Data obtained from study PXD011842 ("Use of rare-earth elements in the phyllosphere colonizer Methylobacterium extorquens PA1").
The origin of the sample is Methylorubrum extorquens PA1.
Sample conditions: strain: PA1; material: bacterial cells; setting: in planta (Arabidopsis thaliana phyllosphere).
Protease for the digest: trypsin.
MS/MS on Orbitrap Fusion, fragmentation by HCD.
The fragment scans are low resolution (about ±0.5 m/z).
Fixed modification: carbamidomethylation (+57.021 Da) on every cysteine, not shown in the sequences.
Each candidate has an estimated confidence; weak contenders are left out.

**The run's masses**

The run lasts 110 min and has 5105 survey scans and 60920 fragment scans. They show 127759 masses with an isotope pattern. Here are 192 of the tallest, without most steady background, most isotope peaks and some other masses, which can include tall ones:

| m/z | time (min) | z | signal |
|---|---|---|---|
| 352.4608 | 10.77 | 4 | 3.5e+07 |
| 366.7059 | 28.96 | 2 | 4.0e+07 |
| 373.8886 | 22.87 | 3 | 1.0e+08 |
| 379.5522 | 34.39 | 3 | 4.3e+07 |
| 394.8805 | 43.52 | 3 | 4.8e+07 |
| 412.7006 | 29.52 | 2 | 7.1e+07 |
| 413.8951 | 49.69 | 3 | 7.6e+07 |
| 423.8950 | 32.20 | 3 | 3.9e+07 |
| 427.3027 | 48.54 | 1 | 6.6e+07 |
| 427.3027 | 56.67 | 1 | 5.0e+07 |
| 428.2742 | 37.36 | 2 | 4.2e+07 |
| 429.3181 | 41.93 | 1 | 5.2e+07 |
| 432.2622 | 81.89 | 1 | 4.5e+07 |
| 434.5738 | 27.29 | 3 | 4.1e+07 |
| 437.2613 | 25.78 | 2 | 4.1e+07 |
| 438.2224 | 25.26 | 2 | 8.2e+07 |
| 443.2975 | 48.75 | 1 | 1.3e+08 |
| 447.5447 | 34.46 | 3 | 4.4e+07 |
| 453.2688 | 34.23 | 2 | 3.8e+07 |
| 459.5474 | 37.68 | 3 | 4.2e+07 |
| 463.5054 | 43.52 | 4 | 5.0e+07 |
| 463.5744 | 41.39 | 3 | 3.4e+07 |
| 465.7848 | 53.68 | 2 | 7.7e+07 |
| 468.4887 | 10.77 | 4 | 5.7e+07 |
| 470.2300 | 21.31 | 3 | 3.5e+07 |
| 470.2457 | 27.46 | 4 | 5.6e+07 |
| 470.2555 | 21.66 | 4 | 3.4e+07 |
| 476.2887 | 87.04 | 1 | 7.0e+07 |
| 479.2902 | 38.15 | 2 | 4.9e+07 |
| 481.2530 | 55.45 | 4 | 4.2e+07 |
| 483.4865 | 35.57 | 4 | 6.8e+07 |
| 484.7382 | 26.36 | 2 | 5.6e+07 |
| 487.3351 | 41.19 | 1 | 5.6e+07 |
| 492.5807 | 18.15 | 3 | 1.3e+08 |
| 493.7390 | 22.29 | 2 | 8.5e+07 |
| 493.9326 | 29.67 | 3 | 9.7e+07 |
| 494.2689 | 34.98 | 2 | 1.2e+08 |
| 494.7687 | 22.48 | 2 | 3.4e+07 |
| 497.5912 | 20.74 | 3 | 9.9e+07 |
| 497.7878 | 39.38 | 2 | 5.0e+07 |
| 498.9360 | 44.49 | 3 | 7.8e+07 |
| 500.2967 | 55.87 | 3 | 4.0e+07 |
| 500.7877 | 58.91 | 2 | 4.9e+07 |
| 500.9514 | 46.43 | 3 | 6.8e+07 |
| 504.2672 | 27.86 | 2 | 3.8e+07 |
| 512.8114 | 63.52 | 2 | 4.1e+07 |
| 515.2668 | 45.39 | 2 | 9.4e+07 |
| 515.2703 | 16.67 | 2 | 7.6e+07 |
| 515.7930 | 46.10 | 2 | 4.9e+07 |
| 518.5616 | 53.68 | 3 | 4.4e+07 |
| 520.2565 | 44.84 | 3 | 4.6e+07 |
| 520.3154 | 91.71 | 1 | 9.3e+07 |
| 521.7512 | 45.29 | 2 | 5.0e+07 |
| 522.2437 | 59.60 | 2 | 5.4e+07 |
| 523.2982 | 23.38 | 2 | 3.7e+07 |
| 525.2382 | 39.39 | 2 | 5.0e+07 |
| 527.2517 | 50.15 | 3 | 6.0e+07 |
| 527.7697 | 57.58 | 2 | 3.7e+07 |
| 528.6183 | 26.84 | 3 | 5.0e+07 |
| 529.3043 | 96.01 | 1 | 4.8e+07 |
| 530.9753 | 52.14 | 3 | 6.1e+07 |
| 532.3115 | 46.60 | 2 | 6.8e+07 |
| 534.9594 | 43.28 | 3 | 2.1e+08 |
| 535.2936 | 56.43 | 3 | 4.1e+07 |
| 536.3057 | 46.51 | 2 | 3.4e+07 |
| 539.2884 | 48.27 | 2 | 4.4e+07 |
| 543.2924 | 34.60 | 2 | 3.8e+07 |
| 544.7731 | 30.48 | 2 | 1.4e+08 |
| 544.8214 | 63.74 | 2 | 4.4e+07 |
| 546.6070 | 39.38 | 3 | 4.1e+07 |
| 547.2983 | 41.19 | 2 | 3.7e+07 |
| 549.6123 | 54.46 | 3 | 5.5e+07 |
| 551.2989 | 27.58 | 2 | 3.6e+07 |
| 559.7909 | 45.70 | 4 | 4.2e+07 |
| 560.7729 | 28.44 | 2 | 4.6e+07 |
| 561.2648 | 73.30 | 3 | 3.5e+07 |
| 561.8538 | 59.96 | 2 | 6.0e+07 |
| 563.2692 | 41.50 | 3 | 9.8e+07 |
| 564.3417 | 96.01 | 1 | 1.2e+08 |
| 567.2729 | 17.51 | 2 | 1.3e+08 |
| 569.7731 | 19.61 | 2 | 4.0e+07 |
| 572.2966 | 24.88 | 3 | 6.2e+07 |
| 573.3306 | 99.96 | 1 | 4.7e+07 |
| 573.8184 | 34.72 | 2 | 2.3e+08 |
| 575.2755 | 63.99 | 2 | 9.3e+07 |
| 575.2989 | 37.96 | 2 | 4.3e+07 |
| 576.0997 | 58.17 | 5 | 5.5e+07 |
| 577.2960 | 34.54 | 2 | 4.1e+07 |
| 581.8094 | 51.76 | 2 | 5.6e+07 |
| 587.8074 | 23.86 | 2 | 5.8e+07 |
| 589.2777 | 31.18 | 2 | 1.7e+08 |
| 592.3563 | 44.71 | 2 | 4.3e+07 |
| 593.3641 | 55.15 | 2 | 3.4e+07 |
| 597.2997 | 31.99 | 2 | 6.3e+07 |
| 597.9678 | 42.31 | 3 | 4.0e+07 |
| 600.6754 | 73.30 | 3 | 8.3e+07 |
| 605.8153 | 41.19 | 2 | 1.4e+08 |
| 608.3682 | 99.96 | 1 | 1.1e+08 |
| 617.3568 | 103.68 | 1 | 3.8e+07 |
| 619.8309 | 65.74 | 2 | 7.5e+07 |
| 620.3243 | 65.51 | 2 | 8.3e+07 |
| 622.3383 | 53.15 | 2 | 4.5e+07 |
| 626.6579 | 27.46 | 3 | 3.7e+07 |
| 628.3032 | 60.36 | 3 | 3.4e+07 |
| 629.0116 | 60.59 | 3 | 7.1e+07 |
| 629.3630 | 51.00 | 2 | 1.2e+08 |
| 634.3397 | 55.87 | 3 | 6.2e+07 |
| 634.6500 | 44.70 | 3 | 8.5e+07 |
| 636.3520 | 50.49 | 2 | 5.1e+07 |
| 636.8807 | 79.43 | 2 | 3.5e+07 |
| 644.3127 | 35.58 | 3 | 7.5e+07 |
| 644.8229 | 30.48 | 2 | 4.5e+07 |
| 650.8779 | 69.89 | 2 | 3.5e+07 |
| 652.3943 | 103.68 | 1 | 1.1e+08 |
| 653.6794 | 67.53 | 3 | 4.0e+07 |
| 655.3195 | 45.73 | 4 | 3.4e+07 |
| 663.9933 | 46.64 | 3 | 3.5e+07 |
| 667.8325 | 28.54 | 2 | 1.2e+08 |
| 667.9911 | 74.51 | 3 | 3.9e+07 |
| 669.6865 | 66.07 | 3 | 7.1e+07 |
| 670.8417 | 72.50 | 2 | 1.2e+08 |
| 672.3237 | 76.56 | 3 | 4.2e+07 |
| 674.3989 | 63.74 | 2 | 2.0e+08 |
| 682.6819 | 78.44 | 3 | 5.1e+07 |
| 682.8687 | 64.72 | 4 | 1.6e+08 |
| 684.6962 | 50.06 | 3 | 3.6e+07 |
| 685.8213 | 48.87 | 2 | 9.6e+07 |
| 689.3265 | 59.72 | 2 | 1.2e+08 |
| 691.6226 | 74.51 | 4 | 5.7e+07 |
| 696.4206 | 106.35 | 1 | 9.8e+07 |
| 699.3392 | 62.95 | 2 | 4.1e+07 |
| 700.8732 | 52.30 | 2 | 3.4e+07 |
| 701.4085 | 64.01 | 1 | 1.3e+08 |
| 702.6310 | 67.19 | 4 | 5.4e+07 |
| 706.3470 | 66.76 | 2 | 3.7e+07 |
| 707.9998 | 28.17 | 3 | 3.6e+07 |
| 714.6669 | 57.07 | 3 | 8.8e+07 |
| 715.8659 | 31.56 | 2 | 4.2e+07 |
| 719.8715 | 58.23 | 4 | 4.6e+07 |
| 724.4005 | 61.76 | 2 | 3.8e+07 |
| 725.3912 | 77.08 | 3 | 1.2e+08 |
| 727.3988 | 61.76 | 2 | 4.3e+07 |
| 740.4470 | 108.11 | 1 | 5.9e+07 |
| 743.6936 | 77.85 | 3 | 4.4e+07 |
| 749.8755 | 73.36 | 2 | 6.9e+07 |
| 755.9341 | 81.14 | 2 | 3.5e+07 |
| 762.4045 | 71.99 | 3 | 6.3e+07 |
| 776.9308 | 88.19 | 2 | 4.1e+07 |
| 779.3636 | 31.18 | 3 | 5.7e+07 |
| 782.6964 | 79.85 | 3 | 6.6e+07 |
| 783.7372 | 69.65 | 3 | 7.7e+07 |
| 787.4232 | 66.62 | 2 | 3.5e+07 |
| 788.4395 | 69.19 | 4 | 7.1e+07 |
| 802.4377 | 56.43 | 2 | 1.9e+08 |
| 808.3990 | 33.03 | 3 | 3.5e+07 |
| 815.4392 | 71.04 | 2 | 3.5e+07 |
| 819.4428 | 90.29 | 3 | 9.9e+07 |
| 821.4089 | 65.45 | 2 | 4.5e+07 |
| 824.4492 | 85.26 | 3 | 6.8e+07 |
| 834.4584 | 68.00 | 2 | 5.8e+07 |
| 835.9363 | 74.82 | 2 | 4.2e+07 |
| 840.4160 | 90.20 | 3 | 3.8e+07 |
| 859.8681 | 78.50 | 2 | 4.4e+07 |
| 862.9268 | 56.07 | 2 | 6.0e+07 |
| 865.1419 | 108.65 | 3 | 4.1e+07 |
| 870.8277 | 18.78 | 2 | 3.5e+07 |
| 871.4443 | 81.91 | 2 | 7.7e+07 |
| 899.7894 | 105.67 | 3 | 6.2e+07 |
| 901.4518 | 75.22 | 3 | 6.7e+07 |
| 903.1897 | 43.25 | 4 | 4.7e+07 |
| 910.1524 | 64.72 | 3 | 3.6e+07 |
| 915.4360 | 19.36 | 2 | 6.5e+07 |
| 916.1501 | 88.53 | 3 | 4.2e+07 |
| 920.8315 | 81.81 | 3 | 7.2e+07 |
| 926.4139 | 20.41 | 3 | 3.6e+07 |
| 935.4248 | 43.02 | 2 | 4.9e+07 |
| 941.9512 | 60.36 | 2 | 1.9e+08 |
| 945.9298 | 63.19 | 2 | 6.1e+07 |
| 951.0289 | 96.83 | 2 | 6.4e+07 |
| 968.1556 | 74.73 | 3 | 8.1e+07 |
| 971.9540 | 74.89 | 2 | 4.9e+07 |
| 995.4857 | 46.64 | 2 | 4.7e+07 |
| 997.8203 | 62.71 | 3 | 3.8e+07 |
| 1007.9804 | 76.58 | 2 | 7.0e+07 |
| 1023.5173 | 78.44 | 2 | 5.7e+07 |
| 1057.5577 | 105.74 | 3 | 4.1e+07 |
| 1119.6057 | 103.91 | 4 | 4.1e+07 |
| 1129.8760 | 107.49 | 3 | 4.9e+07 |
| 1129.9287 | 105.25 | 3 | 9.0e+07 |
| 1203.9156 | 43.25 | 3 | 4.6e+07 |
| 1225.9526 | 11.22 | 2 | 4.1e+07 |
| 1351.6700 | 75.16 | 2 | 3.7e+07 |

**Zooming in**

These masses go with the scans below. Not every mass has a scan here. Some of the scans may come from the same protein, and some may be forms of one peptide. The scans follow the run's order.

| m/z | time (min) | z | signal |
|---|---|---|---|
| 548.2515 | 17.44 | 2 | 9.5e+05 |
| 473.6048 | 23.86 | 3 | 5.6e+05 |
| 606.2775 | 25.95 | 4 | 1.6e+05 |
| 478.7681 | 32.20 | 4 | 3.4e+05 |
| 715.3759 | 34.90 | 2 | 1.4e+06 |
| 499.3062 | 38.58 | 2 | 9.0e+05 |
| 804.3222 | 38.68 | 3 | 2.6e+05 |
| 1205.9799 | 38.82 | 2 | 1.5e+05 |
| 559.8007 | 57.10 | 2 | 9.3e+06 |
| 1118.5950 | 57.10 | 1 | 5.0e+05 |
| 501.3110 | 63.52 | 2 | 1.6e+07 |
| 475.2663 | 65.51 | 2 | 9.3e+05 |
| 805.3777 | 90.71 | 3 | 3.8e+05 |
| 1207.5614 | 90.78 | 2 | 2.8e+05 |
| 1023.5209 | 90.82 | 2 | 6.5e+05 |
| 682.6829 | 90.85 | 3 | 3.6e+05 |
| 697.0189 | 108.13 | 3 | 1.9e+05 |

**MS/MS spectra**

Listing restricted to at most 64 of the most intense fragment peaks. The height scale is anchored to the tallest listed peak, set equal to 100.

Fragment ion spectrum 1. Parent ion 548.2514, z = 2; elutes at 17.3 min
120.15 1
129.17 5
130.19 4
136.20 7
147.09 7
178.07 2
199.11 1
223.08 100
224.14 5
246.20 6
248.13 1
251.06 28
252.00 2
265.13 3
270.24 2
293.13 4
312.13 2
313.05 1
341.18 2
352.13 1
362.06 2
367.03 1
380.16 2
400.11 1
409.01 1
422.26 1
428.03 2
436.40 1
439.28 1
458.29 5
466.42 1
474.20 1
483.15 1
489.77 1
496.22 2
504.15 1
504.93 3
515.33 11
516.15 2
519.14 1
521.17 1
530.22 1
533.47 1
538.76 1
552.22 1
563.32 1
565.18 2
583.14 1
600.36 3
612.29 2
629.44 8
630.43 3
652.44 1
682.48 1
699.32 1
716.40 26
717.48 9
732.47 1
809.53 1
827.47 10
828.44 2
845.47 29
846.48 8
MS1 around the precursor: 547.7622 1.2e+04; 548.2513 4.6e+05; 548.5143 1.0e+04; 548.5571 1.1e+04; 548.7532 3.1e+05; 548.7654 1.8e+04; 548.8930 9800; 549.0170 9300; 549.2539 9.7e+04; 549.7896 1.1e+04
Ions assigned:
  147.09 y1 +K
  246.20 y2 +V
  458.29 y4 +PD
  515.33 y5 +G
  629.44 y6 +N
  716.40 y7 +S
  845.47 y8 +E
  504.93 y9++ +Y
  251.06 b2 +SY
  129.17 y1-H2O
  827.47 y8-H2O
  223.08 a2
  136.20 Y immonium
  516.15 y5 M+1
  630.43 y6 M+1
  717.48 y7 M+1
  846.48 y8 M+1
What it could be:
1. SYESNGPDVK [99%]
From: DUF4167 domain-containing protein (KEC54_04780, A0AAX3WKI0, Methylorubrum extorquens)

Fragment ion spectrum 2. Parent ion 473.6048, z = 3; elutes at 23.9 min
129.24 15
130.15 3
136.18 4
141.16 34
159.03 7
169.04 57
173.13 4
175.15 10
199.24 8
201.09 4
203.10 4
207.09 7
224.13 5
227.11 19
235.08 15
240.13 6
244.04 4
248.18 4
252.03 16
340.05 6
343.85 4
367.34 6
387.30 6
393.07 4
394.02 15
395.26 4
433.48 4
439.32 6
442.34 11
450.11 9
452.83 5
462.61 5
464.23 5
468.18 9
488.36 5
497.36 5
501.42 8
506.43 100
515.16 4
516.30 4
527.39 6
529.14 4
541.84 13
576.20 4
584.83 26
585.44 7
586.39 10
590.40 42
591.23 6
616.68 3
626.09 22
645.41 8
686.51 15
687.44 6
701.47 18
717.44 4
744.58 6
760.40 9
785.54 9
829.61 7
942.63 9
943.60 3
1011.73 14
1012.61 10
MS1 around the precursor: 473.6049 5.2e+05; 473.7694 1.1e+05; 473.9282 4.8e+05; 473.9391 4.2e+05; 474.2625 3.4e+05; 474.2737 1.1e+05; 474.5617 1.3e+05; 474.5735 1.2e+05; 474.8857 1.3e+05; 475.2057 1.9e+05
Ions assigned:
  248.18 y2 +TK
  501.42 y5 +GPV
  686.51 y7 +GK
  343.85 y7++
  785.54 y8 +V
  1011.73 y10 +PE
  506.43 y10++
  541.84 y11++ +A
  590.40 y12++ +P
  626.09 y13++ +A
  450.11 y14+++ +P
  169.04 b2 +AP
  240.13 b3 +A
  367.34 b8++
  586.39 b13++
  129.24 y1-H2O
  141.16 a2
  687.44 y7 M+1
  1012.61 y10 M+1
What it could be:
1. APAPAPEVGKGPVTK [99%]
From: SH3b domain-containing protein (KEC54_02025, A0A1P8QL16, Methylorubrum extorquens)

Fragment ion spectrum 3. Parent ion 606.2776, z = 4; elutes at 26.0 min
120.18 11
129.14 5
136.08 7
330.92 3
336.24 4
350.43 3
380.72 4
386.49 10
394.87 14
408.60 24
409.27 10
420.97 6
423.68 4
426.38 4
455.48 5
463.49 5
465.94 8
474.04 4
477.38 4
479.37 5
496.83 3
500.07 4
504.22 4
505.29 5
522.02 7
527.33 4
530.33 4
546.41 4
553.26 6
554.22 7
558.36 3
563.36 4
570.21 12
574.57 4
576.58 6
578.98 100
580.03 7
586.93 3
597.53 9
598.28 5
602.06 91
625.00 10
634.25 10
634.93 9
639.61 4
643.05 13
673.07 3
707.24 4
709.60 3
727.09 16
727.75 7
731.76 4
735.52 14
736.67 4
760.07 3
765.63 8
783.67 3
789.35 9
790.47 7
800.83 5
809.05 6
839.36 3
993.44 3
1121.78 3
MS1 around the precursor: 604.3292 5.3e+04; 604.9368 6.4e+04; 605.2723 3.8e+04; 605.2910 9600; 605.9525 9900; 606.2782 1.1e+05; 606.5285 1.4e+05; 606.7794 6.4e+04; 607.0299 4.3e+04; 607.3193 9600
Ions assigned:
  408.60 y7++
  578.98 y10++ +PQD
  386.49 y10+++
  643.05 y11++ +Q
  735.52 y13++ +GQ
  809.05 y14++ +F
  563.36 b4
  789.35 b6-NH3
  394.87 b6-H2O++
  993.44 b8-NH3
  625.00 b10-H2O++
  727.09 y18+++ or y13-NH3++
  602.06 precursor-H2O++++
  120.18 F immonium
  136.08 Y immonium
What it could be:
1. QDYRQDFGQQPQDGRENQGR [99%]
From: DUF4167 domain-containing protein (KEC54_04780, A0AAX3WKI0, Methylorubrum extorquens)

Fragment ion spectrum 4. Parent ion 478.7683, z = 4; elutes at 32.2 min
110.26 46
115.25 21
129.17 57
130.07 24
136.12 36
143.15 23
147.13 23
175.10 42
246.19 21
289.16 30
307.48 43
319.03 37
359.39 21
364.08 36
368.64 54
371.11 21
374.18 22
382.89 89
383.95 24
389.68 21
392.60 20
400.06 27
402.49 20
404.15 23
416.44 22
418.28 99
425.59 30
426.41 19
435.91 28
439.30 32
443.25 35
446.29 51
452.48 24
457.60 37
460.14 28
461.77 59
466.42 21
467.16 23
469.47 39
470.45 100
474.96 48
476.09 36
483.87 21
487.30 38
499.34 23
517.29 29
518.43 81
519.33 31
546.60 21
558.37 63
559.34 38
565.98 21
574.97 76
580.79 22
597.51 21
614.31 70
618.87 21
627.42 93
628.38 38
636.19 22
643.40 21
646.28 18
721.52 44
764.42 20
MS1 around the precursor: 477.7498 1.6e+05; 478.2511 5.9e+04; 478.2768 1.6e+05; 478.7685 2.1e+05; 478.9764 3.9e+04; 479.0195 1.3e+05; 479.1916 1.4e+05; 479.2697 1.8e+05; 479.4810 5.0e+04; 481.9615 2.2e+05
Ions assigned:
  175.10 y1 +R
  246.19 y2 +A
  359.39 y3 +L
  487.30 y4 +Q
  558.37 y5 +A
  721.52 y6 +Y
  518.43 y9++ +ADK
  574.97 y10++ +I
  643.40 y11++ +H
  499.34 b5
  627.42 b6 +Q
  764.42 b7 +H
  382.89 b7++
  439.30 b8++ +I
  474.96 b9++ +A
  565.98 y10-H2O++
  110.26 H immonium
  136.12 Y immonium
  628.38 b6 M+1
What it could be:
1. IRGTAQHIADKYAQLAR [99%]
From: DUF4167 domain-containing protein (KEC54_04780, A0AAX3WKI0, Methylorubrum extorquens)

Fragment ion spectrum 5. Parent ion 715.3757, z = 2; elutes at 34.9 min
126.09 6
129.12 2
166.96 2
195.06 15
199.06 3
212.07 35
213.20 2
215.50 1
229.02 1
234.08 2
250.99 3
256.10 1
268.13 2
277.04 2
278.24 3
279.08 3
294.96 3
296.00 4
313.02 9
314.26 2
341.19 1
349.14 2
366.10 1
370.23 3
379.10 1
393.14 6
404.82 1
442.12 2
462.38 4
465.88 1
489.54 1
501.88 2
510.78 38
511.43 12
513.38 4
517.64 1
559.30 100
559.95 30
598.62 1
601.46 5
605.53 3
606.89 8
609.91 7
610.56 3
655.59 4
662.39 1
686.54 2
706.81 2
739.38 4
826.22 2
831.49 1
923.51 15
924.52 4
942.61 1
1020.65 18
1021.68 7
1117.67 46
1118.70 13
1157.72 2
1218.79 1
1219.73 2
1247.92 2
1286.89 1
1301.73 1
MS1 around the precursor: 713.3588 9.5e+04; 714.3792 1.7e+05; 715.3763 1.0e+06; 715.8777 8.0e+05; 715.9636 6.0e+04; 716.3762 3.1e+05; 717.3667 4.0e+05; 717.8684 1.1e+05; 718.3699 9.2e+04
Ions assigned:
  442.12 y4
  513.38 y5 +A
  739.38 y7 +PE
  370.23 y7++
  923.51 y9 +PS
  462.38 y9++
  1020.65 y10 +P
  510.78 y10++
  1117.67 y11 +P
  559.30 y11++
  609.91 y12++ +T
  212.07 b2 +NP
  313.02 b3 +T
  195.06 b2-NH3
  294.96 b3-H2O
  296.00 b3-NH3
  393.14 b4-NH3
  924.52 y9 M+1
  1021.68 y10 M+1
  1118.70 y11 M+1
What it could be:
1. NPTPPPSPEAPVAR [99%]
From: DUF4167 domain-containing protein (KEC54_04780, A0AAX3WKI0, Methylorubrum extorquens)

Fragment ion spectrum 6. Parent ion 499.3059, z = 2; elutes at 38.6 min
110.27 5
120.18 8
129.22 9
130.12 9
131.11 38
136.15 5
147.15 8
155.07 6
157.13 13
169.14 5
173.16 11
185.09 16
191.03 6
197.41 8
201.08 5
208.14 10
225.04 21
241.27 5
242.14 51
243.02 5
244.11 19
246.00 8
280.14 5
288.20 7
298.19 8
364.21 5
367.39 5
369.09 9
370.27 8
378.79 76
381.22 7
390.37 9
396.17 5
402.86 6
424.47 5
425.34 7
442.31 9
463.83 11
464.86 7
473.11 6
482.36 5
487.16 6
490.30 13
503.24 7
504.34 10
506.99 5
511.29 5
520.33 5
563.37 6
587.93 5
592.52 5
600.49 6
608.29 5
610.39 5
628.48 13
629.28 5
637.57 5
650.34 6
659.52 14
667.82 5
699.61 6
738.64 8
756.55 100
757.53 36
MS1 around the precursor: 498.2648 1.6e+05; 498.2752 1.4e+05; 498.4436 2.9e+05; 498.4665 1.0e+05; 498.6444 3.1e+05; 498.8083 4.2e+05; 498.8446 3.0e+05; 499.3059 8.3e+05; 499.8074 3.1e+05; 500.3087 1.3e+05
Ions assigned:
  147.15 y1 +K
  390.37 y4 +GSV
  659.52 y7 +GVI
  756.55 y8 +P
  378.79 y8++
  242.14 b2 +LQ
  129.22 y1-H2O
  130.12 y1-NH3
  490.30 precursor-H2O++
  757.53 y8 M+1
What it could be:
1. LQPGVIGSVK [99%]
From: SH3b domain-containing protein (KEC54_02025, A0A1P8QL16, Methylorubrum extorquens)

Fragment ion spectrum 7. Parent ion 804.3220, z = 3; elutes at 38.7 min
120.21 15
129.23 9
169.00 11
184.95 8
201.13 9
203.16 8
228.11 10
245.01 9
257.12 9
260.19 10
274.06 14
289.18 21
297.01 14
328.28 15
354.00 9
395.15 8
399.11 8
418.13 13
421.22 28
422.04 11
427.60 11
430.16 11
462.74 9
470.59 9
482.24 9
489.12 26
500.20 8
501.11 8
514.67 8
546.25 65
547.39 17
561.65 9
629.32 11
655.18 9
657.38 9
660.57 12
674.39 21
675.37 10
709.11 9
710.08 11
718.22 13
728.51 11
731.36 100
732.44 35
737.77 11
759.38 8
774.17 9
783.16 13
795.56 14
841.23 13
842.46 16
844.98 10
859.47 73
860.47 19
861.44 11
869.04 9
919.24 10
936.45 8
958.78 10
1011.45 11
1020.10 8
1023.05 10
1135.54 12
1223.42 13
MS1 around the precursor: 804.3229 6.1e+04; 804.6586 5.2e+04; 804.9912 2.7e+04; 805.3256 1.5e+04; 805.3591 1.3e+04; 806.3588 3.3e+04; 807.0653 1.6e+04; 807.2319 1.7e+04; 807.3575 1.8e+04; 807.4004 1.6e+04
Ions assigned:
  289.18 y3 +GGR
  418.13 y4 +E
  489.12 y5 +A
  546.25 y6 +G
  674.39 y7 +Q
  731.36 y8 +G
  859.47 y9 +Q
  710.08 y14++
  936.45 b8
  1223.42 b11 +GDD
  718.22 b13-H2O++
  120.21 F immonium
  547.39 y6 M+1
  675.37 y7 M+1
  732.44 y8 M+1
  860.47 y9 M+1
What it could be:
1. NGFDEDEEGDDETVQGQGAEGGR [99%]
From: DUF4167 domain-containing protein (KEC54_04780, A0AAX3WKI0, Methylorubrum extorquens)

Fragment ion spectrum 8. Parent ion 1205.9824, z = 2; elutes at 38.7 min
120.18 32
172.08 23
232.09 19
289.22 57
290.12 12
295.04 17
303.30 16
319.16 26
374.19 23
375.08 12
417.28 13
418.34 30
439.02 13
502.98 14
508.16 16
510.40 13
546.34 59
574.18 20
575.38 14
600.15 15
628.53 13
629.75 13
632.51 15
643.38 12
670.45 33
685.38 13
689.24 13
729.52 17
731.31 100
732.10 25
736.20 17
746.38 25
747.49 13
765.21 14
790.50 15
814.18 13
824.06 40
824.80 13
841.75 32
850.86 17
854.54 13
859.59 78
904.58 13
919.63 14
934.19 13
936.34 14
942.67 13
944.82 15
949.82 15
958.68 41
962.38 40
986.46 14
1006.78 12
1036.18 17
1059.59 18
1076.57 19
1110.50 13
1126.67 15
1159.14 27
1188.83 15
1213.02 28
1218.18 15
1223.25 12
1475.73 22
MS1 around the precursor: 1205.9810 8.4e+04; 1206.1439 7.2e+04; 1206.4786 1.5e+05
The same neutral mass as scan 7, in a different charge state and at about the same time. Shared peaks include that scan's b8, y3, y4, y6, y8 and y9.
Ions assigned:
  232.09 y2 +GR
  289.22 y3 +G
  418.34 y4 +E
  546.34 y6 +GA
  731.31 y8 +GQ
  859.59 y9 +Q
  958.68 y10 +V
  1059.59 y11 +T
  1188.83 y12 +E
  1475.73 y15 +GDD
  172.08 b2 +NG
  319.16 b3 +F
  936.34 b8
  417.28 b4-NH3
  790.50 b7-NH3
  120.18 F immonium
What it could be:
1. NGFDEDEEGDDETVQGQGAEGGR [99%]
From: DUF4167 domain-containing protein (KEC54_04780, A0AAX3WKI0, Methylorubrum extorquens)

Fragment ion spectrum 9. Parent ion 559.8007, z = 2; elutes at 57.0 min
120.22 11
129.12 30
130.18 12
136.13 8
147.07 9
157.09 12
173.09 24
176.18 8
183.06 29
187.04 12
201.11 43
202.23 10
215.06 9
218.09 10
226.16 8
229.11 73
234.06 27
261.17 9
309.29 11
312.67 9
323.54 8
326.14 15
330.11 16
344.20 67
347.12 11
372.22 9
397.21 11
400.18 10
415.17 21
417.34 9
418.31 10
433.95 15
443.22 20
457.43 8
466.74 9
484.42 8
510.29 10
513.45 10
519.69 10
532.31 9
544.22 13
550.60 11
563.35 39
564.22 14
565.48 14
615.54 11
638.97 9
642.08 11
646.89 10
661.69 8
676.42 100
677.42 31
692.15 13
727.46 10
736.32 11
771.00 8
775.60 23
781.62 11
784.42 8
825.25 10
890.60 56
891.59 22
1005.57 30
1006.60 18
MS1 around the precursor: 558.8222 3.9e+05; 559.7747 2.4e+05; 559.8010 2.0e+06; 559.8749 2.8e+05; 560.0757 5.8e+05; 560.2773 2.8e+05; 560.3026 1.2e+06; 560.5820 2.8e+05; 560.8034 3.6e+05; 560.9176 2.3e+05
Ions assigned:
  147.07 y1 +K
  234.06 y2 +S
  563.35 y5 +ESL
  676.42 y6 +I
  775.60 y7 +V
  890.60 y8 +D
  1005.57 y9 +D
  229.11 b2 +ID
  344.20 b3 +D
  443.22 b4 +V
  129.12 y1-H2O
  326.14 b3-H2O
  201.11 a2
  415.17 a4
  564.22 y5 M+1
  677.42 y6 M+1
  891.59 y8 M+1
  1006.60 y9 M+1
What it could be:
1. IDDVIESLSK [99%]
From: CYTH domain-containing protein (Mchl_0832, B7L0M7, Methylorubrum extorquens)

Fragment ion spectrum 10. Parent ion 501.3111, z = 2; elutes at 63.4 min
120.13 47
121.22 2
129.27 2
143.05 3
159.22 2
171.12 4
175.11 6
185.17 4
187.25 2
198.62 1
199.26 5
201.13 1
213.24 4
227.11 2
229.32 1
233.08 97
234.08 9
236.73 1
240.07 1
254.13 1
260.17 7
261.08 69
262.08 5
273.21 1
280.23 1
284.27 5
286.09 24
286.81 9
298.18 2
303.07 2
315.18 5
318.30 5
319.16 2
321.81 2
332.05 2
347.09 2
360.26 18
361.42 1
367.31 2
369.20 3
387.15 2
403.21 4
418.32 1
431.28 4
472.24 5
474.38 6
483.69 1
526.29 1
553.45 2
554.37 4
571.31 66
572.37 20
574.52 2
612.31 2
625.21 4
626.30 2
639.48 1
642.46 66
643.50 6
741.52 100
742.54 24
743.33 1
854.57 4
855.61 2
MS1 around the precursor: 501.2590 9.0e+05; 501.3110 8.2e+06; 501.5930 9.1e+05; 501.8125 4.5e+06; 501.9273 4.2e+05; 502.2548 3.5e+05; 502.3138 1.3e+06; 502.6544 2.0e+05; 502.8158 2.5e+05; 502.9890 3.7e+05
Ions assigned:
  175.11 y1 +R
  474.38 y4 +SLV
  571.31 y5 +P
  286.09 y5++
  642.46 y6 +A
  321.81 y6++
  741.52 y7 +V
  854.57 y8 +L
  261.08 b2 +FL
  360.26 b3 +V
  431.28 b4 +A
  369.20 y3-H2O
  554.37 y5-NH3
  233.08 a2
  361.42 b3 M+1
  572.37 y5 M+1
  643.50 y6 M+1
  742.54 y7 M+1
  855.61 y8 M+1
What it could be:
1. FLVAPSLVR [99%]
From: CYTH domain-containing protein (Mchl_0832, B7L0M7, Methylorubrum extorquens)

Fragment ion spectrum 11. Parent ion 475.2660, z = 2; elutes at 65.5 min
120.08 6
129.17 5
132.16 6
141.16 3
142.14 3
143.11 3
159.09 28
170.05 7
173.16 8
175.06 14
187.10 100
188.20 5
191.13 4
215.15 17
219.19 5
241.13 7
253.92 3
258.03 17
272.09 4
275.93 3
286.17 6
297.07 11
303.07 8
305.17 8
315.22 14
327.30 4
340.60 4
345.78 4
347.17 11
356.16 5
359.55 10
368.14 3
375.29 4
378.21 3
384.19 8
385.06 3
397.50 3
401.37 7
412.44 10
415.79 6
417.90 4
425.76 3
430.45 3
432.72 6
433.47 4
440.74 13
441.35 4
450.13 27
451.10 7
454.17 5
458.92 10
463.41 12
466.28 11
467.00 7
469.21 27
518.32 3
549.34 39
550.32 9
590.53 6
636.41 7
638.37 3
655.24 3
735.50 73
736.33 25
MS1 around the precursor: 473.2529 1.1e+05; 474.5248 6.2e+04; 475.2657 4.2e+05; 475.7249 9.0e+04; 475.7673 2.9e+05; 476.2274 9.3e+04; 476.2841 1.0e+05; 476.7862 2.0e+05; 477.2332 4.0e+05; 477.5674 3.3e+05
Ions assigned:
  175.06 y1 +R
  303.07 y2 +Q
  450.13 y3 +F
  549.34 y4 +V
  735.50 y5 +W
  215.15 b2 +TL
  286.17 y2-NH3
  187.10 a2
  466.28 precursor-H2O++
  120.08 F immonium
  159.09 W immonium
  451.10 y3 M+1
  550.32 y4 M+1
  736.33 y5 M+1
What it could be:
1. TLWVFQR [99%]
From: SH3b domain-containing protein (KEC54_02025, A0A1P8QL16, Methylorubrum extorquens)

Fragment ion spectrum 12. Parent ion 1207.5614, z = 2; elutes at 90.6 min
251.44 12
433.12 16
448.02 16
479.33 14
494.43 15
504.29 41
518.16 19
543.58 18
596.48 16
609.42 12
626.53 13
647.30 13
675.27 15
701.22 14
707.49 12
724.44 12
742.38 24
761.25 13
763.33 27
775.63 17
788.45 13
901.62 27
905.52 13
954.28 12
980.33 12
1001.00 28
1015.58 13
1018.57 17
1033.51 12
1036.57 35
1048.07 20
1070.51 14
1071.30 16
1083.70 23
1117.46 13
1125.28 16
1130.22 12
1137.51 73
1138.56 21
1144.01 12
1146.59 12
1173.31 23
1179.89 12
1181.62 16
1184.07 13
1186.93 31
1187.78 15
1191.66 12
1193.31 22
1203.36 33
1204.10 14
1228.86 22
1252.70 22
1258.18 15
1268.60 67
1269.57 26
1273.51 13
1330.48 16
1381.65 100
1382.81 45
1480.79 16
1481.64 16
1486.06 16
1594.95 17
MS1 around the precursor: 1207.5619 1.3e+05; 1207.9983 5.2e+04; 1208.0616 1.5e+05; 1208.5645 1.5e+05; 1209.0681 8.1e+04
Ions assigned:
  433.12 y3 +EER
  504.29 y4 +A
  763.33 y7 +GAM
  1036.57 y10 +GSE
  1137.51 y11 +T
  1268.60 y12 +M
  1381.65 y13 +L
  1480.79 y14 +V
  1033.51 b9
  1146.59 b10 +L
  1015.58 b9-H2O
  1138.56 y11 M+1
  1269.57 y12 M+1
  1382.81 y13 M+1
  1481.64 y14 M+1
What it could be:
1. LQGTNCFLVLMTGSEGAMAEER [90%]
From: CYTH domain-containing protein (Mchl_0832, B7L0M7, Methylorubrum extorquens)

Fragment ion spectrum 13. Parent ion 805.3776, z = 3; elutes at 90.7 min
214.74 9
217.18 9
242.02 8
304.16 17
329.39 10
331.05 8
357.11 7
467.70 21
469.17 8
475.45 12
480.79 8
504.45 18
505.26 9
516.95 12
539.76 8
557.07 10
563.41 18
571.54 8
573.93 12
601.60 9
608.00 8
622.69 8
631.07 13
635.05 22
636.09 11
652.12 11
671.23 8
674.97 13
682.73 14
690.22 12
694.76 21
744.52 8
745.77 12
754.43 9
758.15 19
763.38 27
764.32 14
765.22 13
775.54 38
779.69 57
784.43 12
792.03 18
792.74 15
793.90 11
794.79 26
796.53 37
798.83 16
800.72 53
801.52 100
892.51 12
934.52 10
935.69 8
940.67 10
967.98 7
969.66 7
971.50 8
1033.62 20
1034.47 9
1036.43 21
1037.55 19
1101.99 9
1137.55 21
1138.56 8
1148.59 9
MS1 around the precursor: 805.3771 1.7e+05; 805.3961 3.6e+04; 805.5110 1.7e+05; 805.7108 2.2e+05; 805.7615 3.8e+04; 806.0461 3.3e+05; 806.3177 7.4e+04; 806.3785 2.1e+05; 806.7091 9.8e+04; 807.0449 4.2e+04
Same neutral mass as scan 12, at another charge and at about the same time. Shared peaks include scan 12's b9, y7, y10 and y11.
Ions assigned:
  304.16 y2 +ER
  217.18 y3++ +E
  763.38 y7
  892.51 y8 +E
  1036.43 y10 +GS
  1137.55 y11 +T
  635.05 y12++ +M
  934.52 b8
  1033.62 b9 +V
  690.22 b12++ +LMT
  764.32 y7 M+1
  1034.47 b9 M+1
  1138.56 y11 M+1
What it could be:
1. LQGTNCFLVLMTGSEGAMAEER [99%]
From: CYTH domain-containing protein (Mchl_0832, B7L0M7, Methylorubrum extorquens)

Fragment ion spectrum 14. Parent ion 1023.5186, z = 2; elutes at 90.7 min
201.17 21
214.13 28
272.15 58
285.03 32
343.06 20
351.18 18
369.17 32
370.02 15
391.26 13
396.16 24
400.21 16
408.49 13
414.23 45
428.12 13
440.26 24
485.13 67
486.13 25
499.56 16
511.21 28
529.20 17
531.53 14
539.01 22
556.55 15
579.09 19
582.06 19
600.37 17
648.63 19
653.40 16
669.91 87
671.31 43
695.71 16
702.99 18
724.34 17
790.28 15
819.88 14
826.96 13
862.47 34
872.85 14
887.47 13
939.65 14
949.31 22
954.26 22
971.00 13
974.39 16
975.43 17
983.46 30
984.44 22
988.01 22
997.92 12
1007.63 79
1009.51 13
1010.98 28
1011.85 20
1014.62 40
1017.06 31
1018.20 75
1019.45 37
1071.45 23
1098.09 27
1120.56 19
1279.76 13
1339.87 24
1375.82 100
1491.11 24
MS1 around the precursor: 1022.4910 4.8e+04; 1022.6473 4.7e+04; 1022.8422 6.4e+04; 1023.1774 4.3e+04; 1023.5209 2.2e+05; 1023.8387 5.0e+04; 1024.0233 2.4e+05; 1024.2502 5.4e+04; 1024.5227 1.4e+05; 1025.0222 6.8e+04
Ions assigned:
  579.09 y5
  1007.63 y9
  1120.56 y10 +L
  1375.82 y13 +PSA
  988.01 y20++
  214.13 b3 +AAA
  285.03 b4 +A
  414.23 b5 +E
  485.13 b6 +A
  671.31 b8 +AD
  396.16 b5-H2O
  653.40 b8-H2O
  1014.62 precursor-H2O++
  486.13 b6 M+1
What it could be:
1. AAAAEAADPSALPAFLMTATR [99%]
From: DUF4167 domain-containing protein (KEC54_04780, A0AAX3WKI0, Methylorubrum extorquens)

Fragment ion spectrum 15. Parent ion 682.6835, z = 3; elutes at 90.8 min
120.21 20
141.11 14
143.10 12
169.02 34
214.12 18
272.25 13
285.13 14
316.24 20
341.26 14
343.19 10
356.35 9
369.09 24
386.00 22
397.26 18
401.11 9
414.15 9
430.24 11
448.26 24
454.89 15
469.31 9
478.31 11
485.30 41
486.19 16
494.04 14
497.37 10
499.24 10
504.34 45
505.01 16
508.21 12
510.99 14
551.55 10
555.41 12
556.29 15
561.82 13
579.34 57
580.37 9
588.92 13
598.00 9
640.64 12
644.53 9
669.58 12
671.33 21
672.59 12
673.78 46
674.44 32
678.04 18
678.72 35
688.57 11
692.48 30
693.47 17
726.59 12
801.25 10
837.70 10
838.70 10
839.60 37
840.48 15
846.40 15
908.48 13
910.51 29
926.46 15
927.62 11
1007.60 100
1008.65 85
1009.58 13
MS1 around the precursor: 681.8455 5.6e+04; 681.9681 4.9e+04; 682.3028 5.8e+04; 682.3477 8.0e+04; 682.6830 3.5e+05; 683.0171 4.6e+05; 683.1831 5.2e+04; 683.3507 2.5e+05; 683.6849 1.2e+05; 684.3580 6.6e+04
Same neutral mass as scan 14, at another charge and at about the same time. Recurring here: that scan's b3, b4, b5, b6, b8, y5 and y9.
Ions assigned:
  448.26 y4
  579.34 y5 +M
  692.48 y6 +L
  839.60 y7 +F
  910.51 y8 +A
  1007.60 y9 +P
  504.34 y9++
  688.57 y13++
  143.10 b2 +AA
  214.12 b3 +A
  285.13 b4 +A
  414.15 b5 +E
  485.30 b6 +A
  556.29 b7 +A
  671.33 b8 +D
  926.46 b11 +PSA
  678.04 b15++
  430.24 y4-H2O
  674.44 y6-H2O
  454.89 b11-H2O++
  120.21 F immonium
  486.19 b6 M+1
  580.37 y5 M+1
  693.47 y6 M+1
  840.48 y7 M+1
What it could be:
1. AAAAEAADPSALPAFLMTATR [99%]
From: DUF4167 domain-containing protein (KEC54_04780, A0AAX3WKI0, Methylorubrum extorquens)

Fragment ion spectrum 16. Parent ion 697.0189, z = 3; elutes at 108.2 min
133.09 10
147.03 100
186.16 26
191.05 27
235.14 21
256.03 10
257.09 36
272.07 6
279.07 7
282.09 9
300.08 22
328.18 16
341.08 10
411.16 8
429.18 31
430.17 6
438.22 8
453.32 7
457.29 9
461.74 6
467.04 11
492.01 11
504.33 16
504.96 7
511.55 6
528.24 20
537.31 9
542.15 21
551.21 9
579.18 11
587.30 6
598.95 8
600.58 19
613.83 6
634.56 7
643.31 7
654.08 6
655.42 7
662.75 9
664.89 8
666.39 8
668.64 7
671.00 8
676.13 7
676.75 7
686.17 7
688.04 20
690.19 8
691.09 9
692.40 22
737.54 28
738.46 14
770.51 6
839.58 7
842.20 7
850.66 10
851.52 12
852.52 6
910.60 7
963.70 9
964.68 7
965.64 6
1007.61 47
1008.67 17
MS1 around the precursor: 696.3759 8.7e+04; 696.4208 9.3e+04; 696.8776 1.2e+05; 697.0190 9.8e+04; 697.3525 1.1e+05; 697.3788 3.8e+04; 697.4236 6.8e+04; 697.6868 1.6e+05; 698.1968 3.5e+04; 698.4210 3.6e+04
Relative to scan 15, the neutral mass is about 43.01 Da heavier. Recurring here: that scan's y5, y6, y7, y8, y9 and y9++. Shifted by that mass: that scan's b2 to 186.16, b3 to 257.09, b4 to 328.18, b5 to 457.29, b6 to 528.24.
Ions assigned:
  579.18 y5
  692.40 y6 +L
  839.58 y7 +F
  910.60 y8 +A
  1007.61 y9 +P
  504.33 y9++
  186.16 b2 +(+43.01)-AA
  257.09 b3 +A
  328.18 b4 +A
  457.29 b5 +E
  528.24 b6 +A
  542.15 b12++
  429.18 a5
  1008.67 y9 M+1
What it could be:
1. (+43.01)-AAAAEAADPSALPAFLMTATR [90%]
From: DUF4167 domain-containing protein (KEC54_04780, A0AAX3WKI0, Methylorubrum extorquens)

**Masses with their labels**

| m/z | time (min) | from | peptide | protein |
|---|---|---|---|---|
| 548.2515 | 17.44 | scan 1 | SYESNGPDVK | DUF4167 domain-containing protein (A0AAX3WKI0) |
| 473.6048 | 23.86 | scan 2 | APAPAPEVGKGPVTK | SH3b domain-containing protein (A0A1P8QL16) |
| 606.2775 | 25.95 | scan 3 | QDYRQDFGQQPQDGRENQGR | DUF4167 domain-containing protein (A0AAX3WKI0) |
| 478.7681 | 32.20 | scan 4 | IRGTAQHIADKYAQLAR | DUF4167 domain-containing protein (A0AAX3WKI0) |
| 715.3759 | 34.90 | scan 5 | NPTPPPSPEAPVAR | DUF4167 domain-containing protein (A0AAX3WKI0) |
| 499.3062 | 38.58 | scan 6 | LQPGVIGSVK | SH3b domain-containing protein (A0A1P8QL16) |
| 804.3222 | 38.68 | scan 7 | NGFDEDEEGDDETVQGQGAEGGR | DUF4167 domain-containing protein (A0AAX3WKI0) |
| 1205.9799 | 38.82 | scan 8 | NGFDEDEEGDDETVQGQGAEGGR | DUF4167 domain-containing protein (A0AAX3WKI0) |
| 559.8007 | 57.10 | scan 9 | IDDVIESLSK | CYTH domain-containing protein (B7L0M7) |
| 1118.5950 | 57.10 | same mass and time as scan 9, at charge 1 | IDDVIESLSK | CYTH domain-containing protein (B7L0M7) |
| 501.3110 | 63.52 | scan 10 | FLVAPSLVR | CYTH domain-containing protein (B7L0M7) |
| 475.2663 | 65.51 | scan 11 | TLWVFQR | SH3b domain-containing protein (A0A1P8QL16) |
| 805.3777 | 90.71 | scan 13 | LQGTNCFLVLMTGSEGAMAEER | CYTH domain-containing protein (B7L0M7) |
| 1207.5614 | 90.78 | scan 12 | LQGTNCFLVLMTGSEGAMAEER | CYTH domain-containing protein (B7L0M7) |
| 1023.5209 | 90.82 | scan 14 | AAAAEAADPSALPAFLMTATR | DUF4167 domain-containing protein (A0AAX3WKI0) |
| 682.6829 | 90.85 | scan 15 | AAAAEAADPSALPAFLMTATR | DUF4167 domain-containing protein (A0AAX3WKI0) |
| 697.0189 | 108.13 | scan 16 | (+43.01)-AAAAEAADPSALPAFLMTATR | DUF4167 domain-containing protein (A0AAX3WKI0) |

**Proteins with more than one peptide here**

- Scans 1, 3, 4, 5, 7, 8, 14, 15 and 16: 6 peptides of DUF4167 domain-containing protein (KEC54_04780, A0AAX3WKI0, Methylorubrum extorquens). These scans cover residues 16-42, 85-107, 227-246 and 338-372 of its 424 residues.
- Scans 2, 6 and 11: 3 peptides of SH3b domain-containing protein (KEC54_02025, A0A1P8QL16, Methylorubrum extorquens). These scans cover residues 32-46, 72-78 and 149-158 of its 197 residues.
- Scans 9, 10, 12 and 13: 3 peptides of CYTH domain-containing protein (Mchl_0832, B7L0M7, Methylorubrum extorquens). These scans cover residues 7-15, 43-64 and 307-316 of its 351 residues.